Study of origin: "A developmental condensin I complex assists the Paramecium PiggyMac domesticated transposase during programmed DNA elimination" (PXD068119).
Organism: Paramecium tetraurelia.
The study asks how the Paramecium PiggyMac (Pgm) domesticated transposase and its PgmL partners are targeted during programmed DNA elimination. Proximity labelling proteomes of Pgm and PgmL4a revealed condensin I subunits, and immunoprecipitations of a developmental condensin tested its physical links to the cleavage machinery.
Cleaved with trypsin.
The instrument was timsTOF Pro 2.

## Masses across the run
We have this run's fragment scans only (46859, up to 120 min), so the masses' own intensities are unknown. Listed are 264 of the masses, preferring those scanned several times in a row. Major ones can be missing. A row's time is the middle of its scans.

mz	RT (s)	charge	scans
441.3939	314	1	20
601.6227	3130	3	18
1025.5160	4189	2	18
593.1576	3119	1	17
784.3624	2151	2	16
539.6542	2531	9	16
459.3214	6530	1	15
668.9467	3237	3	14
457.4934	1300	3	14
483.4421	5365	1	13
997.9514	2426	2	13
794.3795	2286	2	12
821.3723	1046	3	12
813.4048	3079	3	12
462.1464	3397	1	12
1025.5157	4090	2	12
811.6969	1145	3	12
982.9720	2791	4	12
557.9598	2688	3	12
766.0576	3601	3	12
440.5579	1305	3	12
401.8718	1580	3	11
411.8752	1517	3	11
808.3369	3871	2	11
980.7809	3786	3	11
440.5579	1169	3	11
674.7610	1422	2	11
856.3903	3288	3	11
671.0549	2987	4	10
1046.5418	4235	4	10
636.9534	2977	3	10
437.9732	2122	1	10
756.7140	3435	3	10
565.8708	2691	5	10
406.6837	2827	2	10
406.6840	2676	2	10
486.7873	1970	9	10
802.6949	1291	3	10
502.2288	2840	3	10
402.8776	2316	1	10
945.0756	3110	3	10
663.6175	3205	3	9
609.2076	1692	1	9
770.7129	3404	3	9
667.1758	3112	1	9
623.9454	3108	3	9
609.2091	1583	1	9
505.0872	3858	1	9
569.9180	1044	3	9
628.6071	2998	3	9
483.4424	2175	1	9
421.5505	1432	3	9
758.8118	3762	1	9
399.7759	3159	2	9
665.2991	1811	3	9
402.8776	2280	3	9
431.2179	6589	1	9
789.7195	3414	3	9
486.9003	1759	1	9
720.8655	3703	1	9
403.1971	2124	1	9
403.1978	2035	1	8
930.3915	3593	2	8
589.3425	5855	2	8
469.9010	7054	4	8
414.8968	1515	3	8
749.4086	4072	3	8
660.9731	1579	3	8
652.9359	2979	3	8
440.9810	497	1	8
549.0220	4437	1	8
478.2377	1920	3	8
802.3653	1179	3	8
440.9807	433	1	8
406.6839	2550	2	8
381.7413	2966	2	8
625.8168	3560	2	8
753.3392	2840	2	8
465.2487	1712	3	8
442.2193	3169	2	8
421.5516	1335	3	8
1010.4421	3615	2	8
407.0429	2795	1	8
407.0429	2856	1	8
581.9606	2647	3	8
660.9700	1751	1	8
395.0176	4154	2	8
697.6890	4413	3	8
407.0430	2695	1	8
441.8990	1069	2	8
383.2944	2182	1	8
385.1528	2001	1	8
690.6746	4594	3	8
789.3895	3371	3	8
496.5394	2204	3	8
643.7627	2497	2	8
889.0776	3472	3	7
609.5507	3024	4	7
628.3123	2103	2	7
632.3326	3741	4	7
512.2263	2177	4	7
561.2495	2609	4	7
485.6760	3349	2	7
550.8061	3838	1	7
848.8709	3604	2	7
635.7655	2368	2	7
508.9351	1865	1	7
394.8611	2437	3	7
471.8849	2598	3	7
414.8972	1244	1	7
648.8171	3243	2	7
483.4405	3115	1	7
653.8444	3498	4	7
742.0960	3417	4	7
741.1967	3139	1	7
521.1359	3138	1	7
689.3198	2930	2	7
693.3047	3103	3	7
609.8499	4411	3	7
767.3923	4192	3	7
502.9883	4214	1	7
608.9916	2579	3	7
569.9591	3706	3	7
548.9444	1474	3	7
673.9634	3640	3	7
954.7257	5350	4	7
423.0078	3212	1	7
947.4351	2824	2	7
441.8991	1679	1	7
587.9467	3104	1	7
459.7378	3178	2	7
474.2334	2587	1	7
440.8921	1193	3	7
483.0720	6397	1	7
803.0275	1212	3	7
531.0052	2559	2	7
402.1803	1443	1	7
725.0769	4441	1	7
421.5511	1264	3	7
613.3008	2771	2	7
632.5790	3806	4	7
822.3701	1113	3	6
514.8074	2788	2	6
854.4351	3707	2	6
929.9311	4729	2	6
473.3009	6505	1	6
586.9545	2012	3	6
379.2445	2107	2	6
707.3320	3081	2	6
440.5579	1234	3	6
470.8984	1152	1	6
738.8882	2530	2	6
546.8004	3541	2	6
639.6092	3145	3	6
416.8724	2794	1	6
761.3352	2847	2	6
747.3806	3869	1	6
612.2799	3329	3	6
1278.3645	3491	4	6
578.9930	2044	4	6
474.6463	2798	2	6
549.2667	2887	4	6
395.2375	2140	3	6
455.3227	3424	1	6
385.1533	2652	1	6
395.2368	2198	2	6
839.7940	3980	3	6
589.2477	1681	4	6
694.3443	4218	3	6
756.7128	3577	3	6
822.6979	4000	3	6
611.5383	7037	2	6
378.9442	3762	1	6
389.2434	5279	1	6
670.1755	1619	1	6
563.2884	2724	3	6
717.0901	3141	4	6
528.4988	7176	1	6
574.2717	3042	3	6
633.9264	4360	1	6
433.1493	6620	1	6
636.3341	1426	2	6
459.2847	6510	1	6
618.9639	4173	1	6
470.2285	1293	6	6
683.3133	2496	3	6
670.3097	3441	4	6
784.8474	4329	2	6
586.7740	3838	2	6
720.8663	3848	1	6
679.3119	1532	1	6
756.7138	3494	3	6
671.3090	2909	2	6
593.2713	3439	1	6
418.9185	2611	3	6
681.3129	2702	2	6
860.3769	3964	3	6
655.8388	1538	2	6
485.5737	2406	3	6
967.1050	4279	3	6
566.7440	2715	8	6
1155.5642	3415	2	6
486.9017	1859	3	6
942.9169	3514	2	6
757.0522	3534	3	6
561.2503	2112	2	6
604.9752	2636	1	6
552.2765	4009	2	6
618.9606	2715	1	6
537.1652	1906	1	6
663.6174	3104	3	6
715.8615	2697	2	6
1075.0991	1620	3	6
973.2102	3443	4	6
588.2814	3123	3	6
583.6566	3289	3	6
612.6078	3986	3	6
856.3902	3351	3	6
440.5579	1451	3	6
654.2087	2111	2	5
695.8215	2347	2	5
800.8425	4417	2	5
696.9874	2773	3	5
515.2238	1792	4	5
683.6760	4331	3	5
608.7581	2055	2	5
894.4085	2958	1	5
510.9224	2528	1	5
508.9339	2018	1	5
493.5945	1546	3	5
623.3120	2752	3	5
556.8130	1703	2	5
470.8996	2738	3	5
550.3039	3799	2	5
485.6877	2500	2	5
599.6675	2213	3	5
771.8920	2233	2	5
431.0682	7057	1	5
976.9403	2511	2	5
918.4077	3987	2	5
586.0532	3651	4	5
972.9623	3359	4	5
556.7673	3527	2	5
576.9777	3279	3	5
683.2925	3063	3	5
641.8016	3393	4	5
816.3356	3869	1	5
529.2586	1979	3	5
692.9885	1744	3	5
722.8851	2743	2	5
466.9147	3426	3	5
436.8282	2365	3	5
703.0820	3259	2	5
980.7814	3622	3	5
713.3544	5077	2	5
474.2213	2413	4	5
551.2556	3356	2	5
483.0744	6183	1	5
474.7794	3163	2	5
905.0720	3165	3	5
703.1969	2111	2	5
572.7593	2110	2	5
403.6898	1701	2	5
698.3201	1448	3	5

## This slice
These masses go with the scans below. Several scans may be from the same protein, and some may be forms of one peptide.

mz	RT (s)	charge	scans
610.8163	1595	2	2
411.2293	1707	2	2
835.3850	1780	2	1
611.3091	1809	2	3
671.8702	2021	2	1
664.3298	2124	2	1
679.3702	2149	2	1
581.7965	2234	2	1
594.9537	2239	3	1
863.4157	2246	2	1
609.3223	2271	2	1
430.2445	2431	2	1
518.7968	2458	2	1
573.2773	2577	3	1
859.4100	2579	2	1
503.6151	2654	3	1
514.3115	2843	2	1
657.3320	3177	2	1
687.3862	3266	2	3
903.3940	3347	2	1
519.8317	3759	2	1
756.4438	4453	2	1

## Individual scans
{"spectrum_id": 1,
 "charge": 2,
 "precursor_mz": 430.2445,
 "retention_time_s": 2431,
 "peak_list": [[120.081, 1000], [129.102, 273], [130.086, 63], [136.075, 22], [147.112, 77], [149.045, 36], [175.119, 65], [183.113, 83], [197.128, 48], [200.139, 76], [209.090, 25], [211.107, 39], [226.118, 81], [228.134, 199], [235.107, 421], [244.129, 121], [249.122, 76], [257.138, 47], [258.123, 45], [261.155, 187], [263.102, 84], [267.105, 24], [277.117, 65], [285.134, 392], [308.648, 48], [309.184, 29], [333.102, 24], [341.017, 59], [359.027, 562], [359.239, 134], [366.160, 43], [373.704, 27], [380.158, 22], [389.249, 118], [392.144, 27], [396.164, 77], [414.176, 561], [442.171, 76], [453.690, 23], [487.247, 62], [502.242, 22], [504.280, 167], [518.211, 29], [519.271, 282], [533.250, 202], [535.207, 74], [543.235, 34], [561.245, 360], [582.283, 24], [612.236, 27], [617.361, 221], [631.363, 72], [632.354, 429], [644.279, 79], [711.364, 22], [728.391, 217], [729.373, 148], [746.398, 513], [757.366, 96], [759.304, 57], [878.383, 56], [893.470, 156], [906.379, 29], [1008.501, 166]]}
Identified fragments: 746.398 is y6 | 632.354 is y5 | 519.271 is y4 | 228.134 is b2 | 729.373 is y6-NH3 | 359.239 is y3 | 200.139 is a2 | 175.119 is y1 | 211.107 is b2-NH3 | 373.704 is y6++ | 502.242 is y4-NH3
Candidates:
* LNIC(cam)ALR	98%
Protein: Large ribosomal subunit protein uL15/eL18 domain-containing protein (GSPATT00010082001, A0CSP3)
Probably co-isolated: FHEFM(ox)DFELDKNK [z=4] - 147.112 is y1 | 261.155 is y2 | 285.134 is b2 | 389.249 is y3 | 414.176 is b3 | 504.280 is y4 | 561.245 is b4 | 617.361 is y5 | 893.470 is y7 | 1008.501 is y8

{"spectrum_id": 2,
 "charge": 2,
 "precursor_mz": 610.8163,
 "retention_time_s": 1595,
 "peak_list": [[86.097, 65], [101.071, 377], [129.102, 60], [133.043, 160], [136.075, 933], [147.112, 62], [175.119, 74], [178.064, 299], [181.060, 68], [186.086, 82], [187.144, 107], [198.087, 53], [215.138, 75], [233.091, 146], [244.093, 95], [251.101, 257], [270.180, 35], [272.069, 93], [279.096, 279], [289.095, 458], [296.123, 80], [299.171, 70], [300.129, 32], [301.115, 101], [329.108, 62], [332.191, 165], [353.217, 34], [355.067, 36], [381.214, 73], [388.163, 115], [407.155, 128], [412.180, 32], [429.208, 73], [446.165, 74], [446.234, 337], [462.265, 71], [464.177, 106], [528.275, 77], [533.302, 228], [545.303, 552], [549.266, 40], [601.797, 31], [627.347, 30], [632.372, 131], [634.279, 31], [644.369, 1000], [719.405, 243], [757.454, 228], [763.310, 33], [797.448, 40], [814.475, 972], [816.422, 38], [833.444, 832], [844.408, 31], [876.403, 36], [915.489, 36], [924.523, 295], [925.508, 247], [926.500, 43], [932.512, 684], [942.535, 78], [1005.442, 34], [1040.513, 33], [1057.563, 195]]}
Identified fragments: 644.369 is y6 | 814.475 is y8 | 136.075 is immonium Y | 545.303 is y5 | 101.071 is immonium Q | 446.234 is y4 | 279.096 is b2 | 251.101 is a2 | 925.508 is y9-NH3 | 757.454 is y7 | 1057.563 is y10 | 332.191 is y3 | 407.155 is b3 | 464.177 is b4 | 301.115 is DQG internal | 244.093 is DQ internal | 186.086 is QG internal | 942.535 is y9 | 528.275 is y5-NH3 | 446.165 is b4-H2O | 429.208 is y4-NH3 | 299.171 is QGI internal | 86.097 is immonium L/I | 147.112 is y1 | 129.102 is y1-H2O | 797.448 is y8-NH3 | 270.180 is GIV internal | 300.129 is NGQ internal | 627.347 is y6-NH3
Candidates:
* YDQGIVVNGQK	99%
Protein: Glyceraldehyde-3-phosphate dehydrogenase (GSPATT00013616001, A0D552)

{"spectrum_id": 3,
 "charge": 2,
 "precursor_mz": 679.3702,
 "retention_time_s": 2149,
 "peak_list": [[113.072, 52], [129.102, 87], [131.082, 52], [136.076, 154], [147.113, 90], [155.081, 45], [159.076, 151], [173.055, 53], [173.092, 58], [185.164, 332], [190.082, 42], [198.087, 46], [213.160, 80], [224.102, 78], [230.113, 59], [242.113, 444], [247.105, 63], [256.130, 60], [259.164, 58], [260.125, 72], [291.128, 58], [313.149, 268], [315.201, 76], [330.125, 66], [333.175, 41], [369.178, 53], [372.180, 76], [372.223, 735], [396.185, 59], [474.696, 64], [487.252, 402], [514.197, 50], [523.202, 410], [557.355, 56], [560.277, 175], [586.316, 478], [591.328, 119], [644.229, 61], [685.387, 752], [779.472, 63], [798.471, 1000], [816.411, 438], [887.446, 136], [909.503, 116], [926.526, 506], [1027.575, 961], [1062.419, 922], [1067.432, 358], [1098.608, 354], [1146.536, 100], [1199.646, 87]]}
Identified fragments: 798.471 is y8 | 1027.575 is y10 | 685.387 is y7 | 372.223 is y4 | 926.526 is y9 | 586.316 is y6 | 242.113 is b3-H2O | 487.252 is y5 | 1098.608 is y11 | 185.164 is LV-CO internal | 313.149 is b4-H2O | 159.076 is b2 | 591.328 is y12-H2O++ | 909.503 is y9-NH3 | 147.113 is y1 | 1199.646 is y12 | 129.102 is y1-H2O | 213.160 is LV internal | 315.201 is y3 | 260.125 is b3 | 230.113 is TQ internal | 173.092 is TA internal | 173.055 is DG internal | 369.178 is VDGP internal | 131.082 is a2 | 155.081 is GP internal
Candidates:
* ASTATQLVVDGPAK	99%
Protein: Glyceraldehyde-3-phosphate dehydrogenase (GSPATT00013616001, A0D552)

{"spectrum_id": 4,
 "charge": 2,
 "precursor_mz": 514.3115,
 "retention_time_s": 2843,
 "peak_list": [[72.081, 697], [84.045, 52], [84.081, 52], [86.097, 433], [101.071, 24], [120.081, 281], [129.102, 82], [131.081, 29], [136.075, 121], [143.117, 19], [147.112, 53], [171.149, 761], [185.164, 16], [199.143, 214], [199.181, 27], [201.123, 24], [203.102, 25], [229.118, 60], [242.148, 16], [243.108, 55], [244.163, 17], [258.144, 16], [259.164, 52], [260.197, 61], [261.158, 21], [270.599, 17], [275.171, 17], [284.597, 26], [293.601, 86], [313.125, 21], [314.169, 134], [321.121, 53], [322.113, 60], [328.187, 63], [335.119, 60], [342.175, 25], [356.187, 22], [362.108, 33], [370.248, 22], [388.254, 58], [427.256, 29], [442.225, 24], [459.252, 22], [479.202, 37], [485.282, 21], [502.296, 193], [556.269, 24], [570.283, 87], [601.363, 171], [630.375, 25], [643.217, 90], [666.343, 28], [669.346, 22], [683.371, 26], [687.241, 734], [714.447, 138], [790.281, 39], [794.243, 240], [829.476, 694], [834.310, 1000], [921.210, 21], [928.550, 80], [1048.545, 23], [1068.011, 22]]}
Identified fragments: 171.149 is a2 | 72.081 is immonium V | 829.476 is y7 | 86.097 is immonium L/I | 199.143 is b2 | 502.296 is y4 | 601.363 is y5 | 714.447 is y6 | 314.169 is b3 | 129.102 is y1-H2O | 928.550 is y8 | 328.187 is VDL internal | 260.197 is y2 | 229.118 is DL internal | 388.254 is y3 | 243.108 is NQ internal | 147.112 is y1 | 84.045 is immonium Q-NH3 | 84.081 is immonium K-NH3 | 427.256 is b4 | 342.175 is VNQ internal | 101.071 is immonium Q | 201.123 is DL-CO internal | 442.225 is DLVN internal | 242.148 is QL internal
Candidates:
* VVDLVNQLK	99%
Protein: SUMO-activating enzyme subunit (UBA2, Q2Q4H0)

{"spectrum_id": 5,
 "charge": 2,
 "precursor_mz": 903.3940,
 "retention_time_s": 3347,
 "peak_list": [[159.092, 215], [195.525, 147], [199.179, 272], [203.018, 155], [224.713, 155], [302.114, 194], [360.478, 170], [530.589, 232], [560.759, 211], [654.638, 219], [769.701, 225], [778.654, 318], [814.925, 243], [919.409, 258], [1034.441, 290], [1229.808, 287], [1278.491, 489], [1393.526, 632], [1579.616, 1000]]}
Identified fragments: 1579.616 is y13 | 1393.526 is y12 | 1278.491 is y11 | 1034.441 is y9 | 199.179 is a2 | 919.409 is y8 | 159.092 is immonium W | 302.114 is WD internal
Candidates:
* IIWDDEDEDDNSAIR	90%
Protein: SUMO-activating enzyme subunit (UBA2, Q2Q4H0)

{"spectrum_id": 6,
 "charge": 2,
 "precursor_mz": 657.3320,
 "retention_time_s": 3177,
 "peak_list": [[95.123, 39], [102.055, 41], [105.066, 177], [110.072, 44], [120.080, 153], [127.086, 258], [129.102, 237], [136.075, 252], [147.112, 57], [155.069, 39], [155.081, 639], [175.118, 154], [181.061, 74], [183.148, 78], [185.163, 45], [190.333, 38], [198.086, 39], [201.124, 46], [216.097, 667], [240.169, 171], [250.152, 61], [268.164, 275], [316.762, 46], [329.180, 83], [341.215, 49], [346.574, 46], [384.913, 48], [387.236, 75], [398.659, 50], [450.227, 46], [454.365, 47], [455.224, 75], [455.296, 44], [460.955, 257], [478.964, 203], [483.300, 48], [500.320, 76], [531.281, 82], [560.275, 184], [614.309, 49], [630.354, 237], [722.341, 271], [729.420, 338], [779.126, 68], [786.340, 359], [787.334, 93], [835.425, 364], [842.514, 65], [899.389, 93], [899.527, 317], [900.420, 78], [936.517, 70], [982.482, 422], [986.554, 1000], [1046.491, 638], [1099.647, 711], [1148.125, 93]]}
Identified fragments: 155.081 is b2 | 1046.491 is y8 | 835.425 is y7-CH4SO | 786.340 is y6 | 268.164 is b3 | 722.341 is y6-CH4SO | 127.086 is a2 | 136.075 is immonium Y | 240.169 is a3 | 175.118 is y1 | 120.080 is immonium F | 250.152 is b3-H2O | 102.055 is immonium E
Candidates:
* GPIFIEAM(ox)TYR	98%
Protein: Pyruvate dehydrogenase E1 component subunit alpha (GSPATT00036529001, A0CAD2)
Probably co-isolated: SQLSGLVVQVER [z=2] - 216.097 is b2 | 329.180 is b3 | 630.354 is y5 | 729.420 is y6 | 899.527 is y8 | 986.554 is y9 | 1099.647 is y10

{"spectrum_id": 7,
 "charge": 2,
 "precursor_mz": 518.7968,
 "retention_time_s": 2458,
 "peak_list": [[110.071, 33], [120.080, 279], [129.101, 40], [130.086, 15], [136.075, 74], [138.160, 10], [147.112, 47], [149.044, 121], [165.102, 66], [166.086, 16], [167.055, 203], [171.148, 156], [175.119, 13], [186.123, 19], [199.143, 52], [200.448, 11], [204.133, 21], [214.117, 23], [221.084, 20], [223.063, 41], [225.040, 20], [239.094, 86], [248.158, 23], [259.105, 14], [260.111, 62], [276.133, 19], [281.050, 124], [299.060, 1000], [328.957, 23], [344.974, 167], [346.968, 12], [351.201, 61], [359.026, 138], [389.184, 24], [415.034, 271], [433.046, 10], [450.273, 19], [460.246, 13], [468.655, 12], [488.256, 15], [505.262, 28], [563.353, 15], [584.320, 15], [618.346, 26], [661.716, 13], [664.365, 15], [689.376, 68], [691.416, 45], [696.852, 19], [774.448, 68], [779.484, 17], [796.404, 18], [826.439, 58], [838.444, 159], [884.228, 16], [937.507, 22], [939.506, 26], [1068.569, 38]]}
Identified fragments: 120.080 is immonium F | 838.444 is y7 | 171.148 is a2 | 774.448 is y7-CH4SO | 351.201 is y3 | 199.143 is b2 | 147.112 is y1 | 691.416 is y6 | 129.101 is y1-H2O | 389.184 is M(ox)QI internal | 937.507 is y8 | 204.133 is y2 | 186.123 is y2-H2O | 450.273 is y4 | 563.353 is y5 | 130.086 is y1-NH3
Candidates:
* VVM(ox)QIVFGK	99%
Protein: THIF-type NAD/FAD binding fold domain-containing protein (GSPATT00017092001, A0DI54)
Probably co-isolated: FQNVELHALGEATK [z=3] - 248.158 is y2 | 276.133 is b2 | 505.262 is y5 | 618.346 is y6 | 689.376 is y7 | 826.439 is y8 | 1068.569 is y10

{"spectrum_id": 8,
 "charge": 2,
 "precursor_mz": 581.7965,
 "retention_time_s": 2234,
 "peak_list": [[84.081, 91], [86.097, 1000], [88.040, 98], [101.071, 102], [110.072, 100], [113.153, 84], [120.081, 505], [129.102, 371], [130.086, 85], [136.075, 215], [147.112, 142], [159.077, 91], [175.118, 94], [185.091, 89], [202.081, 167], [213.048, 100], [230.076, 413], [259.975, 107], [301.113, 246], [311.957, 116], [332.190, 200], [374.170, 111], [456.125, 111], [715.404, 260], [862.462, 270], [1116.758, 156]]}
Identified fragments: 120.081 is immonium F | 230.076 is b2 | 129.102 is y1-H2O | 862.462 is y8 | 715.404 is y7 | 301.113 is b3 | 332.190 is y3 | 202.081 is a2 | 147.112 is y1 | 101.071 is immonium Q | 213.048 is b2-NH3 | 88.040 is immonium D | 84.081 is immonium K-NH3 | 130.086 is y1-NH3
Candidates:
* NDAFNAVVGQK	99%
Protein: Uncharacterized protein (GSPATT00002466001, A0DH20)

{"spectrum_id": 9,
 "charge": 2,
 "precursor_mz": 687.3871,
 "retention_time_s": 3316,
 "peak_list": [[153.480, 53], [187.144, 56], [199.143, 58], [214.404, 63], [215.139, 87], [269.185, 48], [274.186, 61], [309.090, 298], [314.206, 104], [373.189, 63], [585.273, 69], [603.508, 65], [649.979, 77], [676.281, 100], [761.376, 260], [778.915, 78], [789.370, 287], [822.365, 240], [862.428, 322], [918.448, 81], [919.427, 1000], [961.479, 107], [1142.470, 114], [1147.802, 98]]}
Identified fragments: 862.428 is y8 | 961.479 is y9 | 314.206 is b3 | 215.139 is b2 | 274.186 is y2 | 187.144 is a2
Candidates:
* TLVVVGTVTDDVR	90%
Protein: Large ribosomal subunit protein uL15/eL18 domain-containing protein (GSPATT00010082001, A0CSP3)

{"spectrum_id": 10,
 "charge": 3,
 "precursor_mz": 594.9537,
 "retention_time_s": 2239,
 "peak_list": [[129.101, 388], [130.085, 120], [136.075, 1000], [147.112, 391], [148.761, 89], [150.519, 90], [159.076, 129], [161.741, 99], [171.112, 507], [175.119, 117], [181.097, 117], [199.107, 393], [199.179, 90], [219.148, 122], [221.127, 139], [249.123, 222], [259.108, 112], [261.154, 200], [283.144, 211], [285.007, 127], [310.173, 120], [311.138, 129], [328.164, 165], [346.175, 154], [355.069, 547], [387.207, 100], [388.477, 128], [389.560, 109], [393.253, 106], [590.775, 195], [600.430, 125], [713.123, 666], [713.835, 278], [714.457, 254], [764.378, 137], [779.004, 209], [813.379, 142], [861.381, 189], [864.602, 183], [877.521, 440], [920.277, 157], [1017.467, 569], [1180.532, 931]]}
Identified fragments: 136.075 is immonium Y | 1180.532 is y9 | 1017.467 is y8 | 147.112 is y1 | 129.101 is y1-H2O | 713.835 is y11++ | 590.775 is y9++ | 861.381 is y6 | 328.164 is PTF-H2O internal | 346.175 is PTF internal | 159.076 is b2 | 130.085 is y1-NH3 | 310.173 is y2
Candidates:
* GTPTFVYGVNH(cam)ENYK	45%
* GTPTFVYGVNHE(cam)NYK	25%
Protein: Glyceraldehyde-3-phosphate dehydrogenase (GSPATT00013616001, A0D552), if the peptide is right

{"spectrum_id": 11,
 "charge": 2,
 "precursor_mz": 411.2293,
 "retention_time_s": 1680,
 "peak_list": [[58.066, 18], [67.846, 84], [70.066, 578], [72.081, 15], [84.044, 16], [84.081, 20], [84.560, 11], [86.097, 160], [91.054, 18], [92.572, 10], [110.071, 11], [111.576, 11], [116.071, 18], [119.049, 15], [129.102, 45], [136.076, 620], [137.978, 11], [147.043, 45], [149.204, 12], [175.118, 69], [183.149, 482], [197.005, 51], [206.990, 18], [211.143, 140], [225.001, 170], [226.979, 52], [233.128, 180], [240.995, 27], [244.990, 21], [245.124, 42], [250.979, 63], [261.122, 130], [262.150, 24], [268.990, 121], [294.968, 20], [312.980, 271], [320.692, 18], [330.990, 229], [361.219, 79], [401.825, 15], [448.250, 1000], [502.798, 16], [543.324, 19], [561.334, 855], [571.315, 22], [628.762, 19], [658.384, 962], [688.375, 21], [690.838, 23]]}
Identified fragments: 448.250 is y4 | 658.384 is y6 | 561.334 is y5 | 136.076 is immonium Y | 70.066 is immonium P | 183.149 is PI-CO internal | 233.128 is a2 | 86.097 is immonium L/I | 211.143 is PI internal | 261.122 is b2 | 361.219 is y3 | 175.118 is y1 | 245.124 is y2-NH3 | 262.150 is y2 | 543.324 is y5-H2O | 320.692 is y6-H2O++ | 72.081 is immonium V
Candidates:
* YPISVSR	99%
Protein: Large ribosomal subunit protein uL15/eL18 domain-containing protein (GSPATT00010082001, A0CSP3)

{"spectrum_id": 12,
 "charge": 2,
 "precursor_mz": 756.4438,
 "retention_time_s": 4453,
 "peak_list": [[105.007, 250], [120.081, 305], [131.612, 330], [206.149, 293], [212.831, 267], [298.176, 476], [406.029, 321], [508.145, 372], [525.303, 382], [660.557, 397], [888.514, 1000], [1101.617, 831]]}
Identified fragments: 888.514 is y8 | 1101.617 is y10 | 298.176 is b3 | 525.303 is b5
Candidates:
* VPTINVSVVDLTVR	90%
Protein: Glyceraldehyde-3-phosphate dehydrogenase (GSPATT00013616001, A0D552)

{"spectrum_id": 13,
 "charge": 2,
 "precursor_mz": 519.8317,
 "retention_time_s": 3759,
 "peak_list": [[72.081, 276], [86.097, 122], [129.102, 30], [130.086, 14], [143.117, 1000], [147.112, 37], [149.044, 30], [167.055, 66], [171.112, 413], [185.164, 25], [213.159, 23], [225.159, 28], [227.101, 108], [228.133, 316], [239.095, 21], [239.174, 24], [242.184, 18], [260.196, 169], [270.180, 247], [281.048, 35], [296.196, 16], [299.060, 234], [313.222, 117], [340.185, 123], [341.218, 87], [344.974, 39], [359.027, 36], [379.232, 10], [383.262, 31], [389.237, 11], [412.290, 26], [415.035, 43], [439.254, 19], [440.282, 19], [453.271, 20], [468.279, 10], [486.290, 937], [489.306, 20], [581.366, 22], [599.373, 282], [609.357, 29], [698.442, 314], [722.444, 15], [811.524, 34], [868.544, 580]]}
Identified fragments: 143.117 is a2 | 486.290 is y4 | 868.544 is y8 | 171.112 is b2 | 228.133 is b3 | 698.442 is y6 | 599.373 is y5 | 72.081 is immonium V | 270.180 is VGL internal | 260.196 is y2 | 340.185 is IPE internal | 86.097 is immonium L/I | 313.222 is a4 | 227.101 is PE internal | 341.218 is b4 | 147.112 is y1 | 811.524 is y7 | 383.262 is GLVI internal | 129.102 is y1-H2O | 412.290 is a5 | 185.164 is LV-CO internal | 213.159 is LV internal | 581.366 is y5-H2O | 453.271 is IPEI internal | 440.282 is b5 | 439.254 is VIPE internal | 242.184 is y2-H2O | 130.086 is y1-NH3 | 389.237 is y3 | 468.279 is y4-H2O
Candidates:
* AVGLVIPEIK	99%
Protein: Glyceraldehyde-3-phosphate dehydrogenase (GSPATT00013616001, A0D552)

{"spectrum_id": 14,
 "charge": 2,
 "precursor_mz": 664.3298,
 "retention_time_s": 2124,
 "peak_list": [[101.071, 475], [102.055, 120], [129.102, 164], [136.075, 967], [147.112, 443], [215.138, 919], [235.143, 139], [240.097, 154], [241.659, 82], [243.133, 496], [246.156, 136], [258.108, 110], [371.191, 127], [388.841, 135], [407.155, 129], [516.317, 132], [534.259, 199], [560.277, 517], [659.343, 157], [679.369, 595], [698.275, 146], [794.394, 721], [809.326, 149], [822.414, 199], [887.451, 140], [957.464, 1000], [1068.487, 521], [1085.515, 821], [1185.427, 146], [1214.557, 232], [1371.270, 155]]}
Identified fragments: 957.464 is y7 | 136.075 is immonium Y | 215.138 is a2 | 1085.515 is y8 | 794.394 is y6 | 679.369 is y5 | 1068.487 is y8-NH3 | 243.133 is b2 | 101.071 is immonium Q | 147.112 is y1 | 1214.557 is y9 | 534.259 is b4 | 129.102 is y1-H2O | 240.097 is EQ-H2O internal | 516.317 is y4 | 407.155 is QYD internal | 371.191 is b3 | 102.055 is immonium E | 258.108 is EQ internal
Candidates:
* IEQYDYQQIK	99%
Protein: SUMO-activating enzyme subunit (UBA2, Q2Q4H0)

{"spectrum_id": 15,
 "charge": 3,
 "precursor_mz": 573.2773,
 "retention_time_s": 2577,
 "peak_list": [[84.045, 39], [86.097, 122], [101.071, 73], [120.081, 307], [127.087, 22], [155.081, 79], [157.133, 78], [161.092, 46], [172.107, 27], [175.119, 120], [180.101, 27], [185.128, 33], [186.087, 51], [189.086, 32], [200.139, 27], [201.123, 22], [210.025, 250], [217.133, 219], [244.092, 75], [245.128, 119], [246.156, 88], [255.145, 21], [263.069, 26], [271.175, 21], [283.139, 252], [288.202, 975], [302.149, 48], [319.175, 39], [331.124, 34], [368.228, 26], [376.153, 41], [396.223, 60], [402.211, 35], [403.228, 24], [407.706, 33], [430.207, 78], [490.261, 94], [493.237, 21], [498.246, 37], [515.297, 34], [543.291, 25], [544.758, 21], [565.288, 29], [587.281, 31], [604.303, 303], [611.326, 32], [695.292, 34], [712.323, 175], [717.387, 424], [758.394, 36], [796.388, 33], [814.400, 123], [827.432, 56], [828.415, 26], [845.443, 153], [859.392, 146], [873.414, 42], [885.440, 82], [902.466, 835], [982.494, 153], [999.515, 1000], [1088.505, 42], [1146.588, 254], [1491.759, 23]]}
Identified fragments: 120.081 is immonium F | 86.097 is immonium L/I | 175.119 is y1 | 246.156 is y2 | 101.071 is immonium Q | 161.092 is a2 | 873.414 is y7 | 1088.505 is y9 | 84.045 is immonium Q-NH3 | 498.246 is y4 | 758.394 is y6 | 189.086 is b2 | 611.326 is y5 | 544.758 is y9++
Candidates:
* TSDQVVSQDFLHDAR	90%
Protein: Glyceraldehyde-3-phosphate dehydrogenase (GSPATT00013616001, A0D552)

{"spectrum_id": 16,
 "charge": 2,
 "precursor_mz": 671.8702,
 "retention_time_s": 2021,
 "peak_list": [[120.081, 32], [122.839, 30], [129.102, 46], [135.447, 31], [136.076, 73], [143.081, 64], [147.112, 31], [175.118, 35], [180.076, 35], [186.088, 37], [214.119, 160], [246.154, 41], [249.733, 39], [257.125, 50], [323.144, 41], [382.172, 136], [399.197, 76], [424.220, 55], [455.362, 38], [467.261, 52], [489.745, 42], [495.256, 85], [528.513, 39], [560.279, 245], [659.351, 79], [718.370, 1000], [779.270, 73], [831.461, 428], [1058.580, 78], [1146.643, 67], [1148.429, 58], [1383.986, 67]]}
Identified fragments: 718.370 is y8 | 831.461 is y9 | 214.119 is b3 | 382.172 is b5-NH3 | 495.256 is b6-NH3 | 1058.580 is y11 | 399.197 is b5 | 143.081 is b2 | 257.125 is AAN internal | 129.102 is y1-H2O | 186.088 is AN internal | 147.112 is y1
Candidates:
* AAAANIIPSSTGAAK	99%
Protein: Glyceraldehyde-3-phosphate dehydrogenase (GSPATT00013616001, A0D552)

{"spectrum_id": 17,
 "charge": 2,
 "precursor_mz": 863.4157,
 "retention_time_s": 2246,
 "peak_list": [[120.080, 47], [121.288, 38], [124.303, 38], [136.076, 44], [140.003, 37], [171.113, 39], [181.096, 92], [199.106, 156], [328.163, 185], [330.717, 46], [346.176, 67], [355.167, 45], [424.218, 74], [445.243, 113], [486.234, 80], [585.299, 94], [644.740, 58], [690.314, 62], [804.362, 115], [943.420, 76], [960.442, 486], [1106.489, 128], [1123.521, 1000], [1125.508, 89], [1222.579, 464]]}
Identified fragments: 1123.521 is y9 | 960.442 is y8 | 1222.579 is y10 | 328.163 is PTF-H2O internal | 199.106 is TP internal | 1106.489 is y9-NH3 | 804.362 is y6 | 445.243 is PTFV internal | 585.299 is b6-H2O | 181.096 is TP-H2O internal | 486.234 is b5-H2O | 943.420 is y8-NH3 | 424.218 is y3 | 346.176 is PTF internal | 690.314 is y5 | 120.080 is immonium F | 136.076 is immonium Y | 171.113 is TP-CO internal
Candidates:
* GTPTFVYGVNHENYK	90%
Protein: Glyceraldehyde-3-phosphate dehydrogenase (GSPATT00013616001, A0D552)

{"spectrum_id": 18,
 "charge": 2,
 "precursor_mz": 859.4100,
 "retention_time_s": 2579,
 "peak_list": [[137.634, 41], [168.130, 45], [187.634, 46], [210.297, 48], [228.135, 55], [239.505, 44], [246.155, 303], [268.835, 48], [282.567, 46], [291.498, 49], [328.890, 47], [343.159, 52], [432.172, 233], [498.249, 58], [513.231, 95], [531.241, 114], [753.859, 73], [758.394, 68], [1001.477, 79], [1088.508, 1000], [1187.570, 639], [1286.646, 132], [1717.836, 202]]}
Same neutral mass as scan 15, in a different charge state and at about the same time. The peaks in common include scan 15's y2, y6 and y9.
Identified fragments: 1088.508 is y9 | 1187.570 is y10 | 246.155 is y2 | 432.172 is b4 | 1286.646 is y11 | 531.241 is b5 | 513.231 is b5-H2O | 1001.477 is y8 | 758.394 is y6 | 228.135 is QV internal | 343.159 is DQV internal
Candidates:
* TSDQVVSQDFLHDAR	99%
Protein: Glyceraldehyde-3-phosphate dehydrogenase (GSPATT00013616001, A0D552)

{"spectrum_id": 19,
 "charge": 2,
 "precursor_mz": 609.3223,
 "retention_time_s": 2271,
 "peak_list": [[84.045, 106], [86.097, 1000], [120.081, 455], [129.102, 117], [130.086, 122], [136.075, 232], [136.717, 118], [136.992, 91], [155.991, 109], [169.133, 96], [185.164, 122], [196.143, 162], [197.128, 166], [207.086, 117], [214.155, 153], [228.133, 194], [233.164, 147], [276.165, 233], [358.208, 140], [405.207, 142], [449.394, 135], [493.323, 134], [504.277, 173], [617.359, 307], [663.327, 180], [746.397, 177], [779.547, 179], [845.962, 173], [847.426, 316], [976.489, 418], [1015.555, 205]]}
Identified fragments: 86.097 is immonium L/I | 976.489 is y8 | 617.359 is y5 | 276.165 is y2 | 746.397 is y6 | 504.277 is y4 | 214.155 is a2 | 405.207 is y3 | 84.045 is immonium E-H2O
Candidates:
* QIETELVETR	99%
Protein: V-type proton ATPase subunit a (vata9_1, Q3SDB6)

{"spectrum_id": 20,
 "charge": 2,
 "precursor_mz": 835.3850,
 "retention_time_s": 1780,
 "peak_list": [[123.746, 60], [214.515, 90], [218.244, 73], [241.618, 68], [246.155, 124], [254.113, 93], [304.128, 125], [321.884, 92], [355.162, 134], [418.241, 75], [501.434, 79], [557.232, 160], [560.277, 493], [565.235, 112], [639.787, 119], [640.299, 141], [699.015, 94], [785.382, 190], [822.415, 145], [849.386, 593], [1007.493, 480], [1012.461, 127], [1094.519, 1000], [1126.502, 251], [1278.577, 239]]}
Identified fragments: 849.386 is y8 | 1126.502 is y10 | 640.299 is b6-H2O | 1012.461 is y9 | 565.235 is y5
Candidates:
* LTSNQNYGNIAM(ox)GDR	90%
Protein: Uncharacterized protein (GSPATT00002466001, A0DH20)

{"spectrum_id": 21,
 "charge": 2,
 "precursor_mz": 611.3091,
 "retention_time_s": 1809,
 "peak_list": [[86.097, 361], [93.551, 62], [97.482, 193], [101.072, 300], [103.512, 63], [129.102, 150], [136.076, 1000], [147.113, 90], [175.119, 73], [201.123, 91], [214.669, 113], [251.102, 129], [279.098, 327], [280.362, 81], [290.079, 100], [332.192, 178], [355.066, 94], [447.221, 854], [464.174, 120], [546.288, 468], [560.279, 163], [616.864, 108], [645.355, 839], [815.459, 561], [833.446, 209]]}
Compared with scan 2, the neutral mass is about 0.99 Da heavier. Shared peaks include scan 2's b2, b4, y1 and y3. Shifted by that mass: scan 2's y4 to 447.221, y5 to 546.288, y6 to 645.355, y8 to 815.459.
Identified fragments: 136.076 is immonium Y | 447.221 is y4 | 645.355 is y6 | 815.459 is y8 | 546.288 is y5 | 86.097 is immonium L/I | 279.098 is b2 | 101.072 is immonium Q | 332.192 is y3 | 129.102 is y1-H2O | 251.102 is a2 | 464.174 is b4 | 147.113 is y1
Candidates:
* YDQGIVVN(deam)GQK	98%
Protein: Glyceraldehyde-3-phosphate dehydrogenase (GSPATT00013616001, A0D552)

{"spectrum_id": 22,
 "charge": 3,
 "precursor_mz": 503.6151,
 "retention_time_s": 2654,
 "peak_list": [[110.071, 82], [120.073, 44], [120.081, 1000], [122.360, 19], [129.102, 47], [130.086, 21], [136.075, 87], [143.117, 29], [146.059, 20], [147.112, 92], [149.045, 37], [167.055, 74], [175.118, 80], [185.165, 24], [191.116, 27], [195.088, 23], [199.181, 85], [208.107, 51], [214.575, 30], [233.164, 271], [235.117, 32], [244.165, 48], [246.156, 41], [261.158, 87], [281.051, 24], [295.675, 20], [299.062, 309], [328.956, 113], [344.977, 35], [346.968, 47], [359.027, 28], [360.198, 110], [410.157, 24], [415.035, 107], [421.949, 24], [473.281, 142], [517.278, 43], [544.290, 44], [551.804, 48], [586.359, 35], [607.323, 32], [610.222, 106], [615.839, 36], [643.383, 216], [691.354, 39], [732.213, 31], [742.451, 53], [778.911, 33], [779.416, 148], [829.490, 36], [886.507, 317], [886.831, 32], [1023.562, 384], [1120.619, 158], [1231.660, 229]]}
Identified fragments: 120.081 is immonium F | 1023.562 is y10 | 886.507 is y9 | 233.164 is a2 | 1231.660 is y12-NH3 | 643.383 is y6 | 1120.619 is y11 | 473.281 is y4 | 360.198 is y3 | 261.158 is b2 | 110.071 is immonium H | 175.118 is y1 | 742.451 is y7 | 551.804 is y11-H2O++ | 246.156 is y2 | 829.490 is y8 | 615.839 is y12-H2O++ | 586.359 is y5 | 235.117 is PH internal | 195.088 is HG internal
Candidates:
* FLQPHGSVGLLNAR	99%
Protein: DoxX family protein (GSPATT00006301001, A0C4T5)

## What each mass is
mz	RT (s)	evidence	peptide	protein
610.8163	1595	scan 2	YDQGIVVNGQK	Glyceraldehyde-3-phosphate dehydrogenase (A0D552)
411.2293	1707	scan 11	YPISVSR	Large ribosomal subunit protein uL15/eL18 domain-containing protein (A0CSP3)
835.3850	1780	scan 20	LTSNQNYGNIAM(ox)GDR	Uncharacterized protein (A0DH20)
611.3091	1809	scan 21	YDQGIVVN(deam)GQK	Glyceraldehyde-3-phosphate dehydrogenase (A0D552)
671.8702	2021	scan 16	AAAANIIPSSTGAAK	Glyceraldehyde-3-phosphate dehydrogenase (A0D552)
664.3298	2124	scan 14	IEQYDYQQIK	UBA2
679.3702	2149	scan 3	ASTATQLVVDGPAK	Glyceraldehyde-3-phosphate dehydrogenase (A0D552)
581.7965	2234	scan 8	NDAFNAVVGQK	Uncharacterized protein (A0DH20)
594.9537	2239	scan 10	GTPTFVYGVNH(cam)ENYK (only a guess)	Glyceraldehyde-3-phosphate dehydrogenase (A0D552), if the peptide is right
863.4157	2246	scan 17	GTPTFVYGVNHENYK	Glyceraldehyde-3-phosphate dehydrogenase (A0D552)
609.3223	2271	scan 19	QIETELVETR	V-type proton ATPase subunit a (Q3SDB6)
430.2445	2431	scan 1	LNIC(cam)ALR	Large ribosomal subunit protein uL15/eL18 domain-containing protein (A0CSP3)
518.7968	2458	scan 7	VVM(ox)QIVFGK	THIF-type NAD/FAD binding fold domain-containing protein (A0DI54)
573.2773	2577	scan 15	TSDQVVSQDFLHDAR	Glyceraldehyde-3-phosphate dehydrogenase (A0D552)
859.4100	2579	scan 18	TSDQVVSQDFLHDAR	Glyceraldehyde-3-phosphate dehydrogenase (A0D552)
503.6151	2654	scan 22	FLQPHGSVGLLNAR	DoxX family protein (A0C4T5)
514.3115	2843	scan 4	VVDLVNQLK	UBA2
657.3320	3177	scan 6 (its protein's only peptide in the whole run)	GPIFIEAM(ox)TYR	Pyruvate dehydrogenase E1 component subunit alpha (A0CAD2) (rests on one peptide)
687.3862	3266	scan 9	TLVVVGTVTDDVR	Large ribosomal subunit protein uL15/eL18 domain-containing protein (A0CSP3)
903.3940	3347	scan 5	IIWDDEDEDDNSAIR	UBA2
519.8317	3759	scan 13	AVGLVIPEIK	Glyceraldehyde-3-phosphate dehydrogenase (A0D552)
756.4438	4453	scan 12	VPTINVSVVDLTVR	Glyceraldehyde-3-phosphate dehydrogenase (A0D552)

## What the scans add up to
- Scans 1, 9 and 11: 3 peptides of Large ribosomal subunit protein uL15/eL18 domain-containing protein (GSPATT00010082001, A0CSP3). These scans cover residues 98-104, 118-130 and 137-143 of its 216 residues.
- Scans 2, 3, 12, 13, 15, 16, 17, 18 and 21: 7 peptides of Glyceraldehyde-3-phosphate dehydrogenase (GSPATT00013616001, A0D552). These scans cover residues 87-97, 153-167, 206-219, 229-253, 263-276 and 306-320 of its 366 residues. Scan 10 may belong here too.
- Scans 4, 5 and 14: 3 peptides of SUMO-activating enzyme subunit (UBA2, Q2Q4H0). These scans cover residues 287-296, 382-390 and 405-419 of its 539 residues.
- Scans 8 and 20: 2 peptides of Uncharacterized protein (GSPATT00002466001, A0DH20). These scans cover residues 664-674 and 753-767 of its 964 residues.